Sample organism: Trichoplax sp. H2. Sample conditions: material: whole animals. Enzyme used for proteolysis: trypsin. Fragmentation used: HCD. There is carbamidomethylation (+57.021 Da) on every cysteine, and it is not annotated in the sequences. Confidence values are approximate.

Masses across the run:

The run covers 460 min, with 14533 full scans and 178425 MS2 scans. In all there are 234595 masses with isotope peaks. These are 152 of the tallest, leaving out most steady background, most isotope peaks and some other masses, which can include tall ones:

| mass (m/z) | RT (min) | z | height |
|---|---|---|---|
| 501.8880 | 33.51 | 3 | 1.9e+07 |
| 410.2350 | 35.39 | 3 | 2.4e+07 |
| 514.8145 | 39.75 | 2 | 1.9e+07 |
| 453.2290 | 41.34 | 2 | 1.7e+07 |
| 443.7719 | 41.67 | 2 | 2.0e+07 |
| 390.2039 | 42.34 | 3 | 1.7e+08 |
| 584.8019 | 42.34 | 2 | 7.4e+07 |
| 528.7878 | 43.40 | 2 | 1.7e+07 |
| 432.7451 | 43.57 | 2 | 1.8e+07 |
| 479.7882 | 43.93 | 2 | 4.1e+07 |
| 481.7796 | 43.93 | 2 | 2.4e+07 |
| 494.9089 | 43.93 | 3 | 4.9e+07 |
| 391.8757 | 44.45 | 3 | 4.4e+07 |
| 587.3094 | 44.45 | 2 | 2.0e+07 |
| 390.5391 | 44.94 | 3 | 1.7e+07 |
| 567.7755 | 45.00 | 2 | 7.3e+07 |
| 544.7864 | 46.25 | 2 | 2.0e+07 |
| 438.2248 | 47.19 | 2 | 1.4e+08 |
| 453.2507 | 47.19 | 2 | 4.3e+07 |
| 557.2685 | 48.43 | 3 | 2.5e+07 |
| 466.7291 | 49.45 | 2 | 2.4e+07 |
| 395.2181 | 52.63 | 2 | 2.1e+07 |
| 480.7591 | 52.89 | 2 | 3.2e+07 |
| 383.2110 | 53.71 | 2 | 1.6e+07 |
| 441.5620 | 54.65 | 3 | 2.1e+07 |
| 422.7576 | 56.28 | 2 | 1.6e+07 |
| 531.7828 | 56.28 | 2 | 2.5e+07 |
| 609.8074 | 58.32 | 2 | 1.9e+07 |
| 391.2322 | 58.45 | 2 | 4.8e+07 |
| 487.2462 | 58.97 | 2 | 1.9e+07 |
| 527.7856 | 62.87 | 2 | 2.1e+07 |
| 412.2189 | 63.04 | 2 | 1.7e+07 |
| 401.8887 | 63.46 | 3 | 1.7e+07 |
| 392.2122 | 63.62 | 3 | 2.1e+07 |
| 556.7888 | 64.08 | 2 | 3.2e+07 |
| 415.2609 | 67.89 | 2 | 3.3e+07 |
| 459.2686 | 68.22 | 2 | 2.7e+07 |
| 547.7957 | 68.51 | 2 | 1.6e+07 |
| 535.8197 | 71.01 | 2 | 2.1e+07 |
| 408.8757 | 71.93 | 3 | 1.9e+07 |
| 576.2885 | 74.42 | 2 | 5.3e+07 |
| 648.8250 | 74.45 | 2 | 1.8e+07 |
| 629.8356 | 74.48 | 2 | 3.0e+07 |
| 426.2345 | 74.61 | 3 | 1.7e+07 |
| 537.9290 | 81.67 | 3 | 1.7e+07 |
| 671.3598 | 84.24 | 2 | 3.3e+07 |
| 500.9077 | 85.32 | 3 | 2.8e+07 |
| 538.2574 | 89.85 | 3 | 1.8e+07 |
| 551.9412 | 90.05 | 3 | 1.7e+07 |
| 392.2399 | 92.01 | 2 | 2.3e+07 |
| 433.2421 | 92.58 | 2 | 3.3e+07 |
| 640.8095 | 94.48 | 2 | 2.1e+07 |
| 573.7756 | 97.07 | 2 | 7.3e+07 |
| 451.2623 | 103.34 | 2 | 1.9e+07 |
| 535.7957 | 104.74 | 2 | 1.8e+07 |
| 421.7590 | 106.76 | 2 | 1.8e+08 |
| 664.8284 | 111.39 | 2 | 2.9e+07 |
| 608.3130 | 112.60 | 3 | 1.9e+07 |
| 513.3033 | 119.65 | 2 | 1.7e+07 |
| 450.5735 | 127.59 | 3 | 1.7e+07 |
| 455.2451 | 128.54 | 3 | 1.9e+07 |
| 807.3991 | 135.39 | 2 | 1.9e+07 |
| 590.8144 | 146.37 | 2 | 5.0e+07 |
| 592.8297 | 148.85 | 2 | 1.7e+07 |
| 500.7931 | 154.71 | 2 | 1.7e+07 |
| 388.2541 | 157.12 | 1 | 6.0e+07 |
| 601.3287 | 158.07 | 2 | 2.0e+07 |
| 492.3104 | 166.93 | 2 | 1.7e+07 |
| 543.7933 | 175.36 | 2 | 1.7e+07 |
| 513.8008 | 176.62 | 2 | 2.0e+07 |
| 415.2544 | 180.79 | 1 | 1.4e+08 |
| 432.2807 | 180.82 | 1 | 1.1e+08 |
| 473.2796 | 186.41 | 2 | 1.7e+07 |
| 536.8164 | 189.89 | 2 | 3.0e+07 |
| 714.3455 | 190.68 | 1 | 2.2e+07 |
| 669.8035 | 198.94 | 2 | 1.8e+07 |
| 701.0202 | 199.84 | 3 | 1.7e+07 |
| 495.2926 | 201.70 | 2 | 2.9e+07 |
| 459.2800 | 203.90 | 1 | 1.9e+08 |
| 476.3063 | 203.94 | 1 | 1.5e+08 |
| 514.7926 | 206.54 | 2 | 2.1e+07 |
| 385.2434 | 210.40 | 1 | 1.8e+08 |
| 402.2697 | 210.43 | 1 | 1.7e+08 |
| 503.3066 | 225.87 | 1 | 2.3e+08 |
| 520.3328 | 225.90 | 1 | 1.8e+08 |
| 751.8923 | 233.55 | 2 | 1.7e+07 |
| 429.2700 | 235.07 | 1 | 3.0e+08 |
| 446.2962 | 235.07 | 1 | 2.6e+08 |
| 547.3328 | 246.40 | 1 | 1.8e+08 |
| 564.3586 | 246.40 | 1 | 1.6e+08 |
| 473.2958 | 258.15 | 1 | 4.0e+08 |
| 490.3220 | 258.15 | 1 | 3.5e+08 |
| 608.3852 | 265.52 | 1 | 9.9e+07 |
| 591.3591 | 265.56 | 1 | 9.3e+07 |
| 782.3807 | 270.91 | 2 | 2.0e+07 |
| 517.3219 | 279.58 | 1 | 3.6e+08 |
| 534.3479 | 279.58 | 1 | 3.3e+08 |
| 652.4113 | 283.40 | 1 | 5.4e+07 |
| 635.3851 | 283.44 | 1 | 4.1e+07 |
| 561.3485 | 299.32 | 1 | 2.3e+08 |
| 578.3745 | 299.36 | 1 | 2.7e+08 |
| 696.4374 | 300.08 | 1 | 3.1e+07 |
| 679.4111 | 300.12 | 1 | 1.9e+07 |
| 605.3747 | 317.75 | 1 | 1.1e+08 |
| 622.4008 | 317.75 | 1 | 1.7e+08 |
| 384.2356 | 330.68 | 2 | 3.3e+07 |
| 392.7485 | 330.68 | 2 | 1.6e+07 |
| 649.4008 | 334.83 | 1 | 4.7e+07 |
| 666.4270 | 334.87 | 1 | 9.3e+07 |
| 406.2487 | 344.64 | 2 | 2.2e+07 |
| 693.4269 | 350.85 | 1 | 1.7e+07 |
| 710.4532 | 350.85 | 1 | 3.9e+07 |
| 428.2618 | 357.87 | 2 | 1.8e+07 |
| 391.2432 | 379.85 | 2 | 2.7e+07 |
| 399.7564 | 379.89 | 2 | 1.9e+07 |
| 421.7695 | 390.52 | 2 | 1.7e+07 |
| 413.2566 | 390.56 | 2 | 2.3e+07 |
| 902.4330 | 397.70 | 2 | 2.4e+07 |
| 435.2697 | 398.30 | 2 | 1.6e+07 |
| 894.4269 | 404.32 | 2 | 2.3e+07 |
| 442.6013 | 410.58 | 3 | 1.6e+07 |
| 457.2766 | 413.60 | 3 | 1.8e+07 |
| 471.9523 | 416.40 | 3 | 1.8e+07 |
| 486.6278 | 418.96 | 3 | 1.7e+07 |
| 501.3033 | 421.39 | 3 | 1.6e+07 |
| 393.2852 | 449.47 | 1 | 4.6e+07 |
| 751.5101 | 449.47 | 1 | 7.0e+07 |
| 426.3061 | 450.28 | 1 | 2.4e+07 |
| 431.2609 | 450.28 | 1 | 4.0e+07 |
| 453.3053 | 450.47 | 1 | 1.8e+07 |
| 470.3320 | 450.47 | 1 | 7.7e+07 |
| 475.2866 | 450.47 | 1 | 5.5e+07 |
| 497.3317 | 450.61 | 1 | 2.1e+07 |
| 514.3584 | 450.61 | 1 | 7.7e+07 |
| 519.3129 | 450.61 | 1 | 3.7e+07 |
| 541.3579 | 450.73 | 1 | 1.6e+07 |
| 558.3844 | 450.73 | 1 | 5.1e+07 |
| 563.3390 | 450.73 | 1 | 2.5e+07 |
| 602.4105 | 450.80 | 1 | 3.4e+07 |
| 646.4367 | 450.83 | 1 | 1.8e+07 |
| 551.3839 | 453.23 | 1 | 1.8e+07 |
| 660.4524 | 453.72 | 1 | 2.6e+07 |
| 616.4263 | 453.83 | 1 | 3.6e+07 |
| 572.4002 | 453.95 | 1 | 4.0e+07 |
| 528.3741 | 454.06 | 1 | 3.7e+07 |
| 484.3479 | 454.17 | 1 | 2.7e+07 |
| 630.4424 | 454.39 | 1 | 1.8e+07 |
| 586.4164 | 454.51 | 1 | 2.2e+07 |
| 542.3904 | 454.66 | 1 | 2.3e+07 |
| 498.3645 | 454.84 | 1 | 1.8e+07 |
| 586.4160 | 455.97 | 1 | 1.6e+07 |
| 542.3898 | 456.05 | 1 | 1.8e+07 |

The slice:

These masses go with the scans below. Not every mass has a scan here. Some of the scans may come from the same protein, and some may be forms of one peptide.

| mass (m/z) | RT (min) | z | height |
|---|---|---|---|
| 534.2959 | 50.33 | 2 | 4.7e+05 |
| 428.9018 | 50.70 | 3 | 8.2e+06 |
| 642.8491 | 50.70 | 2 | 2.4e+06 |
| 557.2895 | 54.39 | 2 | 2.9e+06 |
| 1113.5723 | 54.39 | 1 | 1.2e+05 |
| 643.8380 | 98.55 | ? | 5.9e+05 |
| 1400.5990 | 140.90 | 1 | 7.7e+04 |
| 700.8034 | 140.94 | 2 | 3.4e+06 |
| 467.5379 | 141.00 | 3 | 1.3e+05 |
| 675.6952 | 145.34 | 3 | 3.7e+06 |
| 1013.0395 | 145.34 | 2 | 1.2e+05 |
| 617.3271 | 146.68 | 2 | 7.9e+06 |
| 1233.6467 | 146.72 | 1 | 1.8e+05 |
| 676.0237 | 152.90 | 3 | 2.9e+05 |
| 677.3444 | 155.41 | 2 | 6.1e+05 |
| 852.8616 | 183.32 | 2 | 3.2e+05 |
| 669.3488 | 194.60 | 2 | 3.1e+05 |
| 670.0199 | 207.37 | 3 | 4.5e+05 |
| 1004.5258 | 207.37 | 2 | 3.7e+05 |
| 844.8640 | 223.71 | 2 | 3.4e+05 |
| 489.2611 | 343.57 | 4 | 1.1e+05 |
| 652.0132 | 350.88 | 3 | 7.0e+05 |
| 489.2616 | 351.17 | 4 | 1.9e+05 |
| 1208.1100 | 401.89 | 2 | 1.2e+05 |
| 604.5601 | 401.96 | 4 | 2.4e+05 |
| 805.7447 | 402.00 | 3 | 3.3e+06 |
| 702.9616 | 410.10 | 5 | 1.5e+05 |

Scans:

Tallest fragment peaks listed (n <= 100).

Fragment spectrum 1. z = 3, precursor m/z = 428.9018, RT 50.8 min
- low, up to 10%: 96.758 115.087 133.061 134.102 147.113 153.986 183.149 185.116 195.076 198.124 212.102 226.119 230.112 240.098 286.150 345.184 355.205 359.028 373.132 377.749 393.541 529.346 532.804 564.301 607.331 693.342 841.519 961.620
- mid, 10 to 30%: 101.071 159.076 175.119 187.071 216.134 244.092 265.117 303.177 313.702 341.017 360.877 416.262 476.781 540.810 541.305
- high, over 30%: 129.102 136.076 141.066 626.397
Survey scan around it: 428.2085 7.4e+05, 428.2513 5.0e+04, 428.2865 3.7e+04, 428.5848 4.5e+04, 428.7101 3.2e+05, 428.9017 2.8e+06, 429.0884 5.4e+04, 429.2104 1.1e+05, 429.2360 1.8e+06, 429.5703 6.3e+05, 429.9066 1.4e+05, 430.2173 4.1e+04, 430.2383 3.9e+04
Candidate: ADQESKPILQR
ID confidence: 0.99
Peak annotations: 101.071 imm Q; 159.076 a2; 175.119 y1; 187.071 b2; 198.124 SK-H2O internal; 216.134 SK internal; 244.092 DQ internal; 286.150 y2-NH3; 303.177 y2; 313.702 y5^2; 373.132 DQE internal; 377.749 y6^2; 416.262 y3; 476.781 y8-H2O^2; 529.346 y4; 540.810 y9-H2O^2; 541.305 y9-NH3^2; 607.331 y10^2; 626.397 y5; 841.519 y7

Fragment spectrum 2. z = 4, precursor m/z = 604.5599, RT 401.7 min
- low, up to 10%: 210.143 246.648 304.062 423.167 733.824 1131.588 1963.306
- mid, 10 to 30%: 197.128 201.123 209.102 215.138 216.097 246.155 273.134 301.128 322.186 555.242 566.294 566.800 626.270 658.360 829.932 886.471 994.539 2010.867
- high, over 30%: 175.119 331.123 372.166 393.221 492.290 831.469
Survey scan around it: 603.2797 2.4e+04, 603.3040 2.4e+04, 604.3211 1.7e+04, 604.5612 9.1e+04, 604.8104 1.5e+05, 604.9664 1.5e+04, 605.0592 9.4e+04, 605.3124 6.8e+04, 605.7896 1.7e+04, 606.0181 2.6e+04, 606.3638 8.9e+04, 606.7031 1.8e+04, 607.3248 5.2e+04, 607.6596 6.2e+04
Candidate: EISQDALDDILAHYPEIVFAR
ID confidence: 0.99
Peak annotations: 175.119 y1; 201.123 IS internal; 209.102 AH internal; 215.138 a2; 216.097 SQ internal; 246.155 y2; 246.648 y4^2; 273.134 HY-CO internal; 301.128 HY internal; 322.186 LAH internal; 331.123 SQD internal; 372.166 AHY internal; 393.221 y3; 492.290 y4; 555.242 b5-H2O; 566.294 y9^2; 566.800 y9^2 13C; 626.270 b6-H2O; 658.360 y11^2; 829.932 y14^2; 831.469 y7; 886.471 y15^2; 994.539 y8; 1131.588 y9

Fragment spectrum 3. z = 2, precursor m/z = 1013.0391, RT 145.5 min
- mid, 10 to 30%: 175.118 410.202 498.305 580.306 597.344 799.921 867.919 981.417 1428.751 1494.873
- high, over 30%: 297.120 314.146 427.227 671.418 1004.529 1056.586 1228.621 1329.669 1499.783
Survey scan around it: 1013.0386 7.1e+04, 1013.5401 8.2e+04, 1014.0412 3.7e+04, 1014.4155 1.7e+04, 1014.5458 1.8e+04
Candidate: QGQIVAVTGDGVNDSPALKR
ID confidence: 0.90
Peak annotations: 175.118 y1; 297.120 b3-NH3; 314.146 b3; 410.202 b4-NH3; 427.227 b4; 580.306 b6-NH3; 597.344 b6; 671.418 y6; 799.921 y16^2; 1004.529 parent-NH3^2; 1056.586 y10; 1228.621 y12; 1329.669 y13; 1428.751 y14; 1499.783 y15

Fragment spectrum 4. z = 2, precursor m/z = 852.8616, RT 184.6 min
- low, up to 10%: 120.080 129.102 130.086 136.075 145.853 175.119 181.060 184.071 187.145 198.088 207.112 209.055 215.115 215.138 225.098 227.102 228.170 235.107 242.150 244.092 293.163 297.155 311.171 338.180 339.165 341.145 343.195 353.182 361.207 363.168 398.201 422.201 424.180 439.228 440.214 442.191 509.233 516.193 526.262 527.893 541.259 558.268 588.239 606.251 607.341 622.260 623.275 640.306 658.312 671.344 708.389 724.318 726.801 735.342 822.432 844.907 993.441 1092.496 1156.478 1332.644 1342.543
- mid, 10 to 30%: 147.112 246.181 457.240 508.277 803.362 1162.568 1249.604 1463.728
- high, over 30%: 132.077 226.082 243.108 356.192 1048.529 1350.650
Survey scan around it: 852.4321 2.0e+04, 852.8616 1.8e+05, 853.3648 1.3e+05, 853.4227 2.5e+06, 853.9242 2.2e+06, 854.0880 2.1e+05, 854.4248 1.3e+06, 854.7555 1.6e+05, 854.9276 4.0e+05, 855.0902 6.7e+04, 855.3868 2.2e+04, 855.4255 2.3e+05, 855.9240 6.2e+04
Candidate: SFQDAYEELGGM(ox)GER
ID confidence: 0.90
Peak annotations: 120.080 imm F; 136.075 imm Y; 175.119 y1; 207.112 a2; 235.107 b2; 363.168 b3; 424.180 y8-NH3^2; 622.260 y6; 671.344 y7-CH4SO; 726.801 y13-H2O^2; 735.342 y7; 993.441 y9; 1092.496 y10-CH4SO; 1156.478 y10; 1342.543 y12

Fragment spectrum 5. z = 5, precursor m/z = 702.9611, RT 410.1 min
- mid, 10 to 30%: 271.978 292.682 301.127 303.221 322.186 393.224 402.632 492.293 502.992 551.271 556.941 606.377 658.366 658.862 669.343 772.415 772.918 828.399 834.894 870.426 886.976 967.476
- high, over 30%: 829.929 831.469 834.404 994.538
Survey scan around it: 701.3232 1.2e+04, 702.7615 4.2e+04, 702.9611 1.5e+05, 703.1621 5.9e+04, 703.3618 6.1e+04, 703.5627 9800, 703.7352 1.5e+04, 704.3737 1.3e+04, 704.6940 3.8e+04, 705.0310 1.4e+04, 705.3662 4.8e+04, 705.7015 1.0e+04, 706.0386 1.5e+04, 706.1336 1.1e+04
Candidate: ACVIHGSELKEISQDALDDILAHYPEIVFAR with an M+1 precursor
ID confidence: 0.90
Peak annotations: 301.127 HY internal; 322.186 LAH internal; 393.224 y3; 492.293 y4; 658.366 y11^2; 658.862 y11^2 13C; 669.343 b12^2; 772.415 y13^2; 772.918 y13^2 13C; 829.929 y14^2; 831.469 y7; 834.404 b15^2; 967.476 b9; 994.538 y8

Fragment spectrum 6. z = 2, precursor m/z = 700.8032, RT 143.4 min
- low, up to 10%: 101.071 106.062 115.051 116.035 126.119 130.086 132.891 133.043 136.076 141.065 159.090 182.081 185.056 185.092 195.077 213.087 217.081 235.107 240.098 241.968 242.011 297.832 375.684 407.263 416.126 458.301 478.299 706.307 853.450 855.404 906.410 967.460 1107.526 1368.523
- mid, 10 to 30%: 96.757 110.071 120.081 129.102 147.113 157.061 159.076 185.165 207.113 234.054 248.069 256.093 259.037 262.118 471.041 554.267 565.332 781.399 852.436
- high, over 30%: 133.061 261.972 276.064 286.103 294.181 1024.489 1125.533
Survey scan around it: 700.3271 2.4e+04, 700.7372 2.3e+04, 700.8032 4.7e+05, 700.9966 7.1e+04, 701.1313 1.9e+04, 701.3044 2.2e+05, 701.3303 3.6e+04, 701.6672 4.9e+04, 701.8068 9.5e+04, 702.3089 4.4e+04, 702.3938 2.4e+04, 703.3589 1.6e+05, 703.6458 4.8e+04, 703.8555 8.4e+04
Candidate: DCTGDASESAIFK
ID confidence: 0.99
Peak annotations: 120.081 imm F; 129.102 y1-H2O; 130.086 y1-NH3; 133.043 imm C(cam); 147.113 y1; 248.069 a2; 276.064 b2; 294.181 y2; 407.263 y3; 416.126 b4-H2O; 478.299 y4; 554.267 y11-H2O^2; 565.332 y5; 781.399 y7; 852.436 y8; 967.460 y9; 1024.489 y10; 1107.526 y11-H2O; 1125.533 y11

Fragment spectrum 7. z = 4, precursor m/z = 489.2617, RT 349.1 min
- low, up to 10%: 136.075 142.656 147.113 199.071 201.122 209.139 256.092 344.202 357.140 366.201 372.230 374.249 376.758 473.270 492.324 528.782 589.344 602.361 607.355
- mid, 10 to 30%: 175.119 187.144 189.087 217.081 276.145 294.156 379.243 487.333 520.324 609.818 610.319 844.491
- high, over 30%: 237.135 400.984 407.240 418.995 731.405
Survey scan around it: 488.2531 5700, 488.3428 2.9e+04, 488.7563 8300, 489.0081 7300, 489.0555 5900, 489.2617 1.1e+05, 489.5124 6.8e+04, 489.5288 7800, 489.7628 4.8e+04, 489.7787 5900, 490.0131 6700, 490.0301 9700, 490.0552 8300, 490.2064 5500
Candidate: HVGIISEGSETIEDIAKR
ID confidence: 0.99
Peak annotations: 175.119 y1; 189.087 SE-CO internal; 199.071 SE-H2O internal; 201.122 IS internal; 209.139 a2; 217.081 SE internal; 237.135 b2; 276.145 b3-H2O; 294.156 b3; 366.201 y6^2; 374.249 y3; 379.243 a4; 407.240 b4; 473.270 y8^2; 487.333 y4; 520.324 b5; 528.782 y9-H2O^2; 589.344 b6-H2O; 602.361 y5; 607.355 b6; 609.818 y11^2; 731.405 y6; 844.491 y7

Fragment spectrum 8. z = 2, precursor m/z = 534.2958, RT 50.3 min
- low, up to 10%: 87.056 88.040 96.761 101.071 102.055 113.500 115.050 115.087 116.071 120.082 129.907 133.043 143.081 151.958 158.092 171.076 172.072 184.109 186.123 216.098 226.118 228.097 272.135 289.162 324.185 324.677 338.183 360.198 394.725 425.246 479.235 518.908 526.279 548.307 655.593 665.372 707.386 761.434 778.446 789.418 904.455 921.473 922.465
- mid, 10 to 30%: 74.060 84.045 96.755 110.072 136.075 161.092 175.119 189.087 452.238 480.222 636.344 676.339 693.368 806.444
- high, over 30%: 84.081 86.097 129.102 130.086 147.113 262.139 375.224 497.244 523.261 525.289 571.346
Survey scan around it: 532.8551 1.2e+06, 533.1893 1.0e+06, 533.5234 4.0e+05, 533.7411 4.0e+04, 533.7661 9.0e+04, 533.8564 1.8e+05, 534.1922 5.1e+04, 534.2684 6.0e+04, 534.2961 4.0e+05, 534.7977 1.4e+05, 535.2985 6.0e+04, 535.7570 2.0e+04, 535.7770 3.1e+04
Candidate: QPRDPVLDK
ID confidence: 0.99
Peak annotations: 84.045 imm Q-NH3; 84.081 imm K-NH3; 86.097 imm L/I; 88.040 imm D; 101.071 a1; 129.102 y1-H2O; 130.086 y1-NH3; 147.113 y1; 226.118 b2; 262.139 y2; 272.135 RD internal; 338.183 b6-H2O^2; 375.224 y3; 394.725 b7-H2O^2; 452.238 b8-H2O^2; 479.235 b4-H2O; 480.222 b4-NH3; 497.244 b4; 525.289 parent-H2O^2; 571.346 y5; 665.372 a6; 676.339 b6-NH3; 693.368 b6; 789.418 b7-NH3; 806.444 b7; 904.455 b8-NH3; 921.473 b8

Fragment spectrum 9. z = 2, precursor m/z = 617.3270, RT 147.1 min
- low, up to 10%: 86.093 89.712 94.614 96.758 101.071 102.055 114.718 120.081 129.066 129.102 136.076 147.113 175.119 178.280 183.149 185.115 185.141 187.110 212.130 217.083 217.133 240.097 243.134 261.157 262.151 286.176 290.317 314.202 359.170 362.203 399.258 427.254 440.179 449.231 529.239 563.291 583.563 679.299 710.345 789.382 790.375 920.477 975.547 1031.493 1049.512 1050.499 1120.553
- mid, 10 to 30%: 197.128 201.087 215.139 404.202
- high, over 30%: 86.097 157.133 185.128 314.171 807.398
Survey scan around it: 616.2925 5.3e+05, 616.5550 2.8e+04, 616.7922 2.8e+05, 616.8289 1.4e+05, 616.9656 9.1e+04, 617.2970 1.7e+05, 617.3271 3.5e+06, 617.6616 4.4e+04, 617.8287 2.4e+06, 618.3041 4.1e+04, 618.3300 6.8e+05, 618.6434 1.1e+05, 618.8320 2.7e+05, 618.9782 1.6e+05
Candidate: IAEIPFNSTNK
ID confidence: 0.99
Peak annotations: 86.097 imm L/I; 102.055 imm E; 120.081 imm F; 129.102 y1-H2O; 147.113 y1; 157.133 a2; 185.128 b2; 201.087 AE internal; 215.139 EI-CO internal; 243.134 EI internal; 261.157 y2; 286.176 a3; 314.171 b3; 359.170 PFN internal; 362.203 y3; 399.258 a4; 404.202 y7^2; 427.254 b4; 449.231 y4; 710.345 y6; 789.382 y7-H2O; 790.375 y7-NH3; 807.398 y7; 920.477 y8; 1049.512 y9; 1120.553 y10

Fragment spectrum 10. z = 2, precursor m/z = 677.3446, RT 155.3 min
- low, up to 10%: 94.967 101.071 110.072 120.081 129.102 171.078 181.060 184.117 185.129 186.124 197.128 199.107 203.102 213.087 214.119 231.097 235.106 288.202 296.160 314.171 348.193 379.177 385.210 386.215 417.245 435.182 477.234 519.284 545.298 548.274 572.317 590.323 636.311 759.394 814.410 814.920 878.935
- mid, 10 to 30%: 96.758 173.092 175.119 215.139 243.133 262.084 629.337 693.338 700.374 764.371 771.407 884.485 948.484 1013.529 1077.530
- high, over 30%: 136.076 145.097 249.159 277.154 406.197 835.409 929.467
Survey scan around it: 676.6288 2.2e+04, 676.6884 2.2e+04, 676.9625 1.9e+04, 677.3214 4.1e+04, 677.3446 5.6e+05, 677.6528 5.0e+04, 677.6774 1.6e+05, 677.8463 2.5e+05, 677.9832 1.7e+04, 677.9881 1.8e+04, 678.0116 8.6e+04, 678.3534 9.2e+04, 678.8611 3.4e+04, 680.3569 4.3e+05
Candidate: YIELAAGSVAGM(ox)R
ID confidence: 0.99
Peak annotations: 136.076 imm Y; 175.119 y1; 185.129 LA internal; 215.139 IE-CO internal; 243.133 IE internal; 249.159 a2; 277.154 b2; 296.160 ELA-H2O internal; 314.171 ELA internal; 379.177 y3; 385.210 ELAA internal; 386.215 y4-CH4SO; 406.197 b3; 519.284 b4; 572.317 b5-H2O; 590.323 b5; 629.337 y7-CH4SO; 636.311 y6; 693.338 y7; 700.374 b7-H2O; 764.371 y8; 771.407 y9-CH4SO; 835.409 y9; 948.484 y10; 1077.530 y11

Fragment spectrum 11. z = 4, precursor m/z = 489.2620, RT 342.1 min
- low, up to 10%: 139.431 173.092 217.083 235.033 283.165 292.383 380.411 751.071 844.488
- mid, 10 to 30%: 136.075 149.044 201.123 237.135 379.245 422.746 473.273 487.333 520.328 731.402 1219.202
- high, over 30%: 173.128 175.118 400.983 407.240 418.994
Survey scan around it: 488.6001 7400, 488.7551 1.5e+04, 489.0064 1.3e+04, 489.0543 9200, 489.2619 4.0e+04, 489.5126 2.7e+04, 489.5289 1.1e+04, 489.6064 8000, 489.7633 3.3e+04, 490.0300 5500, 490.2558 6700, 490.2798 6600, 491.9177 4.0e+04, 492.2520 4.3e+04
The same precursor as scan 7, but 7 min earlier. The peaks in common include that scan's b2, b4, b5, y1, y4, y6, y7 and y8^2.
Candidate: HVGIISEGSETIEDIAKR
ID confidence: 0.90
Peak annotations: 175.118 y1; 237.135 b2; 379.245 a4; 407.240 b4; 422.746 y7^2; 473.273 y8^2; 487.333 y4; 520.328 b5; 731.402 y6; 844.488 y7

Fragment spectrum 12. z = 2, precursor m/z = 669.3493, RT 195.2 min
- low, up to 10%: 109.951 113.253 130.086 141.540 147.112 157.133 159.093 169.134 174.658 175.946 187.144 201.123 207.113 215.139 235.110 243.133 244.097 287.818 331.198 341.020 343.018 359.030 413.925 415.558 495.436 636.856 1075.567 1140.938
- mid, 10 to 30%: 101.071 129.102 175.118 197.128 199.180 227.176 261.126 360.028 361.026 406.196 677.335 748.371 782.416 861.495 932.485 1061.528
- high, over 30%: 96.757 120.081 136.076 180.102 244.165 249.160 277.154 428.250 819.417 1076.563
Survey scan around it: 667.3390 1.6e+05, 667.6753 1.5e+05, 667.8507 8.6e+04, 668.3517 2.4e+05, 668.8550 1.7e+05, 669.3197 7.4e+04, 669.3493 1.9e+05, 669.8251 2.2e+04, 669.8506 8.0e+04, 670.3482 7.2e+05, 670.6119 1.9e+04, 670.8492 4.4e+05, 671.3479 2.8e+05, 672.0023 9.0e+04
Against scan 10, the neutral mass is about 15.99 Da lighter. The peaks in common include scan 10's b2, b3 and y1. Shifted by that mass: that scan's y7 to 677.335, y8 to 748.371, y9 to 819.417, y10 to 932.485, y11 to 1061.528.
Candidate: YIELAAGSVAGMR
ID confidence: 0.99
Peak annotations: 136.076 imm Y; 175.118 y1; 249.160 a2; 277.154 b2; 406.196 b3; 677.335 y7; 748.371 y8; 819.417 y9; 932.485 y10; 1061.528 y11

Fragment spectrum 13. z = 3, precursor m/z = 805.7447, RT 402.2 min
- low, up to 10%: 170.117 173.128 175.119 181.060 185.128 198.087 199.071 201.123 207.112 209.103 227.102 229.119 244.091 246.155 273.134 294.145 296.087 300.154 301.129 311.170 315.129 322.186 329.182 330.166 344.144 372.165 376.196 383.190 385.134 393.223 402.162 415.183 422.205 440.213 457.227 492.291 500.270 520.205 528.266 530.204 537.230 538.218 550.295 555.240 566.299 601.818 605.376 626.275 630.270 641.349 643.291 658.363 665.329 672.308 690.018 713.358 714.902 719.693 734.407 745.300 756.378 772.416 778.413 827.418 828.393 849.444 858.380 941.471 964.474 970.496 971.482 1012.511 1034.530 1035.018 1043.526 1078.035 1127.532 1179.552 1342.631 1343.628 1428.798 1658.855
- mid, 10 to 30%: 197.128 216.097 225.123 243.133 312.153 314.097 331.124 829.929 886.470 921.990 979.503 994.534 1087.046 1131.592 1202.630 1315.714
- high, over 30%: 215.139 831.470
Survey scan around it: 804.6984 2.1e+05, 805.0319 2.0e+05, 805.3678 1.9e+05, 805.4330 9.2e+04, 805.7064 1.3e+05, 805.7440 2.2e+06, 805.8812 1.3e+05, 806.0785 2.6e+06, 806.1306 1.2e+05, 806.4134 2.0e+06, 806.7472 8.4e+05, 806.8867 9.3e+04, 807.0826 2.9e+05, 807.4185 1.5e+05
The same neutral mass as scan 2, in a different charge state and at about the same time. Shared peaks include scan 2's y4, y7, y8, y9, y9^2, y11^2, y14^2 and y15^2.
Candidate: EISQDALDDILAHYPEIVFAR
ID confidence: 0.99
Peak annotations: 173.128 IS-CO internal; 175.119 y1; 185.128 AL internal; 198.087 SQ-H2O internal; 201.123 IS internal; 209.103 AH internal; 215.139 a2; 216.097 SQ internal; 225.123 b2-H2O; 227.102 PE internal; 229.119 LD internal; 243.133 b2; 244.091 QD internal; 246.155 y2; 273.134 HY-CO internal; 300.154 DAL internal; 301.129 HY internal; 311.170 ISQ-H2O internal; 312.153 b3-H2O; 315.129 QDA internal; 322.186 LAH internal; 329.182 ISQ internal; 330.166 b3; 331.124 SQD internal; 344.144 LDD internal; 372.165 AHY internal; 376.196 y3-NH3; 393.223 y3; 402.162 SQDA internal; 415.183 DALD internal; 440.213 b4-H2O; 457.227 LDDI internal; 492.291 y4; 555.240 b5-H2O; 566.299 y9^2; 601.818 y10^2; 605.376 y5; 626.275 b6-H2O; 658.363 y11^2; 714.902 y12^2; 772.416 y13^2; 829.929 y14^2; 831.470 y7; 886.470 y15^2; 921.990 y16^2; 970.496 y17-H2O^2; 979.503 y17^2; 994.534 y8; 1034.530 y18-H2O^2; 1035.018 y18-NH3^2; 1043.526 y18^2; 1078.035 y19-H2O^2; 1087.046 y19^2; 1131.592 y9; 1202.630 y10; 1315.714 y11; 1428.798 y12; 1658.855 y14

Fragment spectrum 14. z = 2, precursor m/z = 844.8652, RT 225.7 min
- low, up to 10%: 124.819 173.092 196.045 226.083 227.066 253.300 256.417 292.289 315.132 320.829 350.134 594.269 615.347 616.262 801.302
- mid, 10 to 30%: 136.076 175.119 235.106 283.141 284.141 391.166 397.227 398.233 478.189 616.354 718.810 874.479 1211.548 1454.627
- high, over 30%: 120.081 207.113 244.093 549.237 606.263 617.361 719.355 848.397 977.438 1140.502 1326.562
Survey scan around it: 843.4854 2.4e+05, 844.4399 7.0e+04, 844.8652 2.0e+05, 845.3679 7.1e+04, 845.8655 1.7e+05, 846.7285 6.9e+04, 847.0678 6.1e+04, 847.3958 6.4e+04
Relative to scan 4, this peptide measures about 15.99 Da lighter. Recurring here: scan 4's b2 and y1. Shifted by that mass: scan 4's y6 to 606.263, y7 to 719.355, y9 to 977.438, y12 to 1326.562.
Candidate: SFQDAYEELGGMGER
ID confidence: 0.99
Peak annotations: 120.081 imm F; 136.076 imm Y; 175.119 y1; 207.113 a2; 235.106 b2; 244.093 QD internal; 315.132 QDA internal; 350.134 DAY internal; 478.189 b4; 549.237 b5; 606.263 y6; 718.810 y13-H2O^2; 719.355 y7; 848.397 y8; 977.438 y9; 1140.502 b10; 1211.548 y11; 1326.562 y12; 1454.627 y13

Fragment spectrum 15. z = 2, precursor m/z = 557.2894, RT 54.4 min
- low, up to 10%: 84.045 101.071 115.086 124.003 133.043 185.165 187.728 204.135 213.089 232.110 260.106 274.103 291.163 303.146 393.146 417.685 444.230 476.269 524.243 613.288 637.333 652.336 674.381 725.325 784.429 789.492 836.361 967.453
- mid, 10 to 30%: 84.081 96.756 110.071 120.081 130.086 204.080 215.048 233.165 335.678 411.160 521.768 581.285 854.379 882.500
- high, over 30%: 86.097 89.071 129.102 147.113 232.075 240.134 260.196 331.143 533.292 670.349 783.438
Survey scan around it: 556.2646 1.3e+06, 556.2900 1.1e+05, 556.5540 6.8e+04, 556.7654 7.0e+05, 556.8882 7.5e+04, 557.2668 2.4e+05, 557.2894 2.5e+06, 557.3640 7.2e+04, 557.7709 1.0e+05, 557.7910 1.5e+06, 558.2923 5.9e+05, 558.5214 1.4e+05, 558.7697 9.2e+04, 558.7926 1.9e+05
Candidate: ACVIHGSELK
ID confidence: 0.99
Peak annotations: 84.045 imm E-H2O; 84.081 imm K-NH3; 86.097 imm L/I; 110.071 imm H; 129.102 y1-H2O; 130.086 y1-NH3; 133.043 imm C(cam); 147.113 y1; 204.080 a2; 232.075 b2; 232.110 CV-CO internal; 260.106 CV internal; 260.196 y2; 274.103 GSE internal; 303.146 a3; 331.143 b3; 335.678 y6^2; 411.160 HGSE internal; 444.230 b4; 476.269 y4; 521.768 y9^2; 533.292 y5; 581.285 b5; 652.336 y6-H2O; 670.349 y6; 783.438 y7; 836.361 b8-H2O; 854.379 b8; 882.500 y8; 967.453 b9

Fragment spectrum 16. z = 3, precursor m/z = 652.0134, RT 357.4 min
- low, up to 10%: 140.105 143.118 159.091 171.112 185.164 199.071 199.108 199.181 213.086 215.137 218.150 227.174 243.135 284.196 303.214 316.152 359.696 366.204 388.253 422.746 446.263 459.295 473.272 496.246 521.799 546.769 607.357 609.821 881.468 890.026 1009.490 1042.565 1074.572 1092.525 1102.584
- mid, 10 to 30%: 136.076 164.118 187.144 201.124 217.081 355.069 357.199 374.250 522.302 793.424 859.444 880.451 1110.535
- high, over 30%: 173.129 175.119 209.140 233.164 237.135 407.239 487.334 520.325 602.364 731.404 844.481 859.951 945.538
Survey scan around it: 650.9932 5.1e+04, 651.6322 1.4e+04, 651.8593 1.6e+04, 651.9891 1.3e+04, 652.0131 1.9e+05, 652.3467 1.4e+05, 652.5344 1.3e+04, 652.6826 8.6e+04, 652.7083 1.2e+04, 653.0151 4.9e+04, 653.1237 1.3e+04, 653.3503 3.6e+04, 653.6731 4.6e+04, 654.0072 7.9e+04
Same neutral mass as scan 11, in a different charge state, but 15 min later. Shared peaks include that scan's b4, b5, y1, y4, y6, y7, y7^2 and y8^2.
Candidate: HVGIISEGSETIEDIAKR
ID confidence: 0.99
Peak annotations: 143.118 GI-CO internal; 171.112 GI internal; 173.129 IS-CO internal; 175.119 y1; 187.144 TI-CO internal; 199.071 SE-H2O internal; 199.181 II-CO internal; 201.124 IS internal; 209.140 a2; 215.137 TI internal; 217.081 SE internal; 227.174 II internal; 237.135 b2; 243.135 IE internal; 284.196 GII internal; 303.214 y2; 357.199 y6-H2O^2; 359.696 b7-H2O^2; 366.204 y6^2; 374.250 y3; 407.239 b4; 422.746 y7^2; 473.272 y8^2; 487.334 y4; 496.246 b10-H2O^2; 520.325 b5; 546.769 b11-H2O^2; 602.364 y5; 607.357 b6; 609.821 y11^2; 731.404 y6; 793.424 b8; 844.481 y7; 859.444 y16^2; 859.951 y16^2 13C; 880.451 b9; 881.468 b17-H2O^2; 945.538 y8; 1009.490 b10; 1074.572 y9; 1092.525 b11-H2O; 1110.535 b11

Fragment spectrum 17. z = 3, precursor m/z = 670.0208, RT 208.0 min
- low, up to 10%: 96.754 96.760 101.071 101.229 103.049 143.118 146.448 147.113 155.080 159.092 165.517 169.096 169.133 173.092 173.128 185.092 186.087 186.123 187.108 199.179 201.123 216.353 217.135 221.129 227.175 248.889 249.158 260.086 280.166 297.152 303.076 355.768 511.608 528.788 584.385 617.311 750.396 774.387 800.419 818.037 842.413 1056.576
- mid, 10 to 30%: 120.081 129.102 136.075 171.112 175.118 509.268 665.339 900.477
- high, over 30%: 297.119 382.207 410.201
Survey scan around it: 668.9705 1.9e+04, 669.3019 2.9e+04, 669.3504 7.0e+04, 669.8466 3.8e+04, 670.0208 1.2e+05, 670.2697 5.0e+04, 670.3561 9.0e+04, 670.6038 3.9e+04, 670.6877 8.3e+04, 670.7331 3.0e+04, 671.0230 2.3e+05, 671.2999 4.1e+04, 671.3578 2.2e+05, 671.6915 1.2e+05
Against scan 3, the neutral mass is about 17.02 Da lighter. Shared peaks include scan 3's y1 and y10. Shifted by that mass: scan 3's b3 to 297.119, b4 to 410.201.
Candidate: (pyro)-QGQIVAVTGDGVNDSPALKR
ID confidence: 0.90
Peak annotations: 101.071 imm Q; 143.118 VA-CO internal; 169.096 PA internal; 171.112 VA internal; 173.128 VT-CO internal; 175.118 y1; 185.092 SP internal; 186.087 GQ internal; 201.123 VT internal; 297.119 b3; 382.207 a4; 410.201 b4; 509.268 b5; 528.788 y10^2; 584.385 y5; 665.339 y13^2; 750.396 y15^2; 900.477 y8; 1056.576 y10

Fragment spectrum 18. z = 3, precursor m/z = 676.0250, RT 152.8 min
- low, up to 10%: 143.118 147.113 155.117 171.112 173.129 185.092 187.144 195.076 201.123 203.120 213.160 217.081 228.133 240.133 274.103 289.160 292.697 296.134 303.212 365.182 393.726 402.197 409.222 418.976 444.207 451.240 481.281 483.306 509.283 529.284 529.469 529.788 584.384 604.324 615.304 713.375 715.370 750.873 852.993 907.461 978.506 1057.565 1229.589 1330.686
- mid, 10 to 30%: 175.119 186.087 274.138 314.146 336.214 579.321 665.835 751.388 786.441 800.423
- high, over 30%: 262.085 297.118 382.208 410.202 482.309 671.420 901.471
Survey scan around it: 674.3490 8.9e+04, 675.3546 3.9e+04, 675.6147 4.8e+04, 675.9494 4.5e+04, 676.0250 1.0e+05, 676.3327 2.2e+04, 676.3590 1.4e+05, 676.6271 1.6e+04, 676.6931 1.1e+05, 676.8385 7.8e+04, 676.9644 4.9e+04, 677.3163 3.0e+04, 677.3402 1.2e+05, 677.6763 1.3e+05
Compared with scan 3, the neutral mass is about 0.99 Da heavier. Shared peaks include that scan's b3, y1 and y6. Moved by the same mass, divided by the ion's charge: that scan's y10 to 1057.565, y12 to 1229.589, y16^2 to 800.423.
Candidate: QGQIVAVTGDGVN(deam)DSPALKR
ID confidence: 0.99
Peak annotations: 143.118 VA-CO internal; 171.112 VA internal; 173.129 VT-CO internal; 175.119 y1; 185.092 SP internal; 186.087 b2; 201.123 VT internal; 213.160 IV internal; 274.103 TGD internal; 292.697 y5^2; 296.134 b3-H2O; 297.118 b3-NH3; 303.212 y2; 314.146 b3; 336.214 y6^2; 393.726 y7^2; 409.222 b4-H2O; 410.202 b4-NH3; 451.240 y8^2; 529.284 y10^2; 529.788 y10^2 13C; 579.321 b6-H2O; 584.384 y5; 615.304 y12^2; 665.835 y13^2; 671.420 y6; 715.370 y14^2; 750.873 y15^2; 786.441 y7; 800.423 y16^2; 901.471 y8; 1057.565 y10; 1229.589 y12

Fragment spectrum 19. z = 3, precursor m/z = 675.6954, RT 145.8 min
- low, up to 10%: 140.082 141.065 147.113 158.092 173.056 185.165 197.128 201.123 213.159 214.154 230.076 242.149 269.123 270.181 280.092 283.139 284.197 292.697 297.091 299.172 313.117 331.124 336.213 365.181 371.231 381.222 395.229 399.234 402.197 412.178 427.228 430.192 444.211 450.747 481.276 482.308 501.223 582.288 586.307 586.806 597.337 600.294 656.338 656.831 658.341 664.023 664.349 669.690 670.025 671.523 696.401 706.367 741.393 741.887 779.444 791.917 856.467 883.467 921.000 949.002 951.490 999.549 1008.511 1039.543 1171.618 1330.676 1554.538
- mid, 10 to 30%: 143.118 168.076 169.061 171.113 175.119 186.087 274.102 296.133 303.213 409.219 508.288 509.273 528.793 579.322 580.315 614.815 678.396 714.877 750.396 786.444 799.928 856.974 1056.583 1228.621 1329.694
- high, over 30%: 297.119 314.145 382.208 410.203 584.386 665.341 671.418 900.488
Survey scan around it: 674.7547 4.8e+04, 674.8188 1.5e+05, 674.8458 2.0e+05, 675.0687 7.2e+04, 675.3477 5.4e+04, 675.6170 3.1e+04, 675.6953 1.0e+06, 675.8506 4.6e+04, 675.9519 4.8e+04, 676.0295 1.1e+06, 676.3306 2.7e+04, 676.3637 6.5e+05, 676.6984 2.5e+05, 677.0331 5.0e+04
Same neutral mass as scan 3, at another charge and at about the same time. Recurring here: that scan's b3, b4, b6, y1, y6, y10, y12 and y16^2.
Candidate: QGQIVAVTGDGVNDSPALKR
ID confidence: 0.99
Peak annotations: 143.118 VA-CO internal; 158.092 a2; 168.076 b2-H2O; 169.061 b2-NH3; 171.113 VA internal; 173.056 GD internal; 175.119 y1; 185.165 IV-CO internal; 186.087 b2; 201.123 VT internal; 213.159 IV internal; 214.154 QI-CO internal; 230.076 ND internal; 242.149 QI internal; 270.181 VAV internal; 274.102 TGD internal; 284.197 IVA internal; 292.697 y5^2; 296.133 b3-H2O; 297.119 b3-NH3; 299.172 GQI internal; 303.213 y2; 314.145 b3; 331.124 TGDG internal; 336.213 y6^2; 371.231 VAVT internal; 399.234 a4; 409.219 b4-H2O; 410.203 b4-NH3; 427.228 b4; 450.747 y8^2; 508.288 b5-H2O; 509.273 b5-NH3; 528.793 y10^2; 579.322 b6-H2O; 580.315 b6-NH3; 584.386 y5; 586.307 y11^2; 586.806 y11^2 13C; 597.337 b6; 614.815 y12^2; 656.338 y13-H2O^2; 656.831 y13-NH3^2; 665.341 y13^2; 669.690 parent-H2O^3; 670.025 parent-NH3^3; 671.418 y6; 678.396 b7-H2O; 696.401 b7; 706.367 y14-NH3^2; 714.877 y14^2; 741.393 y15-H2O^2; 741.887 y15-NH3^2; 750.396 y15^2; 779.444 b8-H2O; 786.444 y7; 799.928 y16^2; 856.467 y17^2; 883.467 y8-NH3; 900.488 y8; 949.002 y19^2; 951.490 b10-H2O; 999.549 y9; 1008.511 b11-H2O; 1039.543 y10-NH3; 1056.583 y10; 1171.618 y11; 1228.621 y12

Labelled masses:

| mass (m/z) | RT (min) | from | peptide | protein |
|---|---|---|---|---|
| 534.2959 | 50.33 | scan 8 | QPRDPVLDK | Sodium/potassium-transporting ATPase subunit alpha (B3RIH3) |
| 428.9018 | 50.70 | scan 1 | ADQESKPILQR | Sodium/potassium-transporting ATPase subunit alpha (B3RIH3) |
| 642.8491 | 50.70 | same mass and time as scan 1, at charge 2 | ADQESKPILQR | Sodium/potassium-transporting ATPase subunit alpha (B3RIH3) |
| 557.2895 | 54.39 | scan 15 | ACVIHGSELK | Sodium/potassium-transporting ATPase subunit alpha (B3RIH3) |
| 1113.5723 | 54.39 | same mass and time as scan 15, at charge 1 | ACVIHGSELK | Sodium/potassium-transporting ATPase subunit alpha (B3RIH3) |
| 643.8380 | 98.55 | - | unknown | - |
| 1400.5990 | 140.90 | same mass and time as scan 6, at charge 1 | DCTGDASESAIFK | Sodium/potassium-transporting ATPase subunit alpha (B3RIH3) |
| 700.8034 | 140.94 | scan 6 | DCTGDASESAIFK | Sodium/potassium-transporting ATPase subunit alpha (B3RIH3) |
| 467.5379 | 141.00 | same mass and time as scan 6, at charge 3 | DCTGDASESAIFK | Sodium/potassium-transporting ATPase subunit alpha (B3RIH3) |
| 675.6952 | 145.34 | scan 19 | QGQIVAVTGDGVNDSPALKR | Sodium/potassium-transporting ATPase subunit alpha (B3RIH3) |
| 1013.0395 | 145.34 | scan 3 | QGQIVAVTGDGVNDSPALKR | Sodium/potassium-transporting ATPase subunit alpha (B3RIH3) |
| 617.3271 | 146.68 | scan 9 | IAEIPFNSTNK | Sodium/potassium-transporting ATPase subunit alpha (B3RIH3) |
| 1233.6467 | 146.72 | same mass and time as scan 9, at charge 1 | IAEIPFNSTNK | Sodium/potassium-transporting ATPase subunit alpha (B3RIH3) |
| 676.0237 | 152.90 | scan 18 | QGQIVAVTGDGVN(deam)DSPALKR | Sodium/potassium-transporting ATPase subunit alpha (B3RIH3) |
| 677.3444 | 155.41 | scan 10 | YIELAAGSVAGM(ox)R | Sodium/potassium-transporting ATPase subunit alpha (B3RIH3) |
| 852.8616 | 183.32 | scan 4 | SFQDAYEELGGM(ox)GER | Sodium/potassium-transporting ATPase subunit alpha (B3RIH3) |
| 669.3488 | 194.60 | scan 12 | YIELAAGSVAGMR | Sodium/potassium-transporting ATPase subunit alpha (B3RIH3) |
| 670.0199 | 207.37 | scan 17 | (pyro)-QGQIVAVTGDGVNDSPALKR | Sodium/potassium-transporting ATPase subunit alpha (B3RIH3) |
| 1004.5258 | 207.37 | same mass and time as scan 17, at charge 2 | (pyro)-QGQIVAVTGDGVNDSPALKR | Sodium/potassium-transporting ATPase subunit alpha (B3RIH3) |
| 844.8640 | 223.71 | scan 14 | SFQDAYEELGGMGER | Sodium/potassium-transporting ATPase subunit alpha (B3RIH3) |
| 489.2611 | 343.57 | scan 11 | HVGIISEGSETIEDIAKR | Sodium/potassium-transporting ATPase subunit alpha (B3RIH3) |
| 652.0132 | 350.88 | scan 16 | HVGIISEGSETIEDIAKR | Sodium/potassium-transporting ATPase subunit alpha (B3RIH3) |
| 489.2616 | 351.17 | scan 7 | HVGIISEGSETIEDIAKR | Sodium/potassium-transporting ATPase subunit alpha (B3RIH3) |
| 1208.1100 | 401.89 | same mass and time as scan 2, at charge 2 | EISQDALDDILAHYPEIVFAR | Sodium/potassium-transporting ATPase subunit alpha (B3RIH3) |
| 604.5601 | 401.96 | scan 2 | EISQDALDDILAHYPEIVFAR | Sodium/potassium-transporting ATPase subunit alpha (B3RIH3) |
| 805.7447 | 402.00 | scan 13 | EISQDALDDILAHYPEIVFAR | Sodium/potassium-transporting ATPase subunit alpha (B3RIH3) |
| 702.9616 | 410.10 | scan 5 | ACVIHGSELKEISQDALDDILAHYPEIVFAR with an M+1 precursor | Sodium/potassium-transporting ATPase subunit alpha (B3RIH3) |

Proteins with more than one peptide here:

- Scans 1, 2, 3, 4, 5, 6, 7, 8, 9, 10, 11, 12, 13, 14, 15, 16, 17, 18 and 19: 11 peptides of Sodium/potassium-transporting ATPase subunit alpha (TRIADDRAFT_63163, B3RIH3, Trichoplax adhaerens). These scans cover residues 403-439, 445-455, 504-518, 597-614, 629-659, 675-694 and 802-810 of its 991 residues.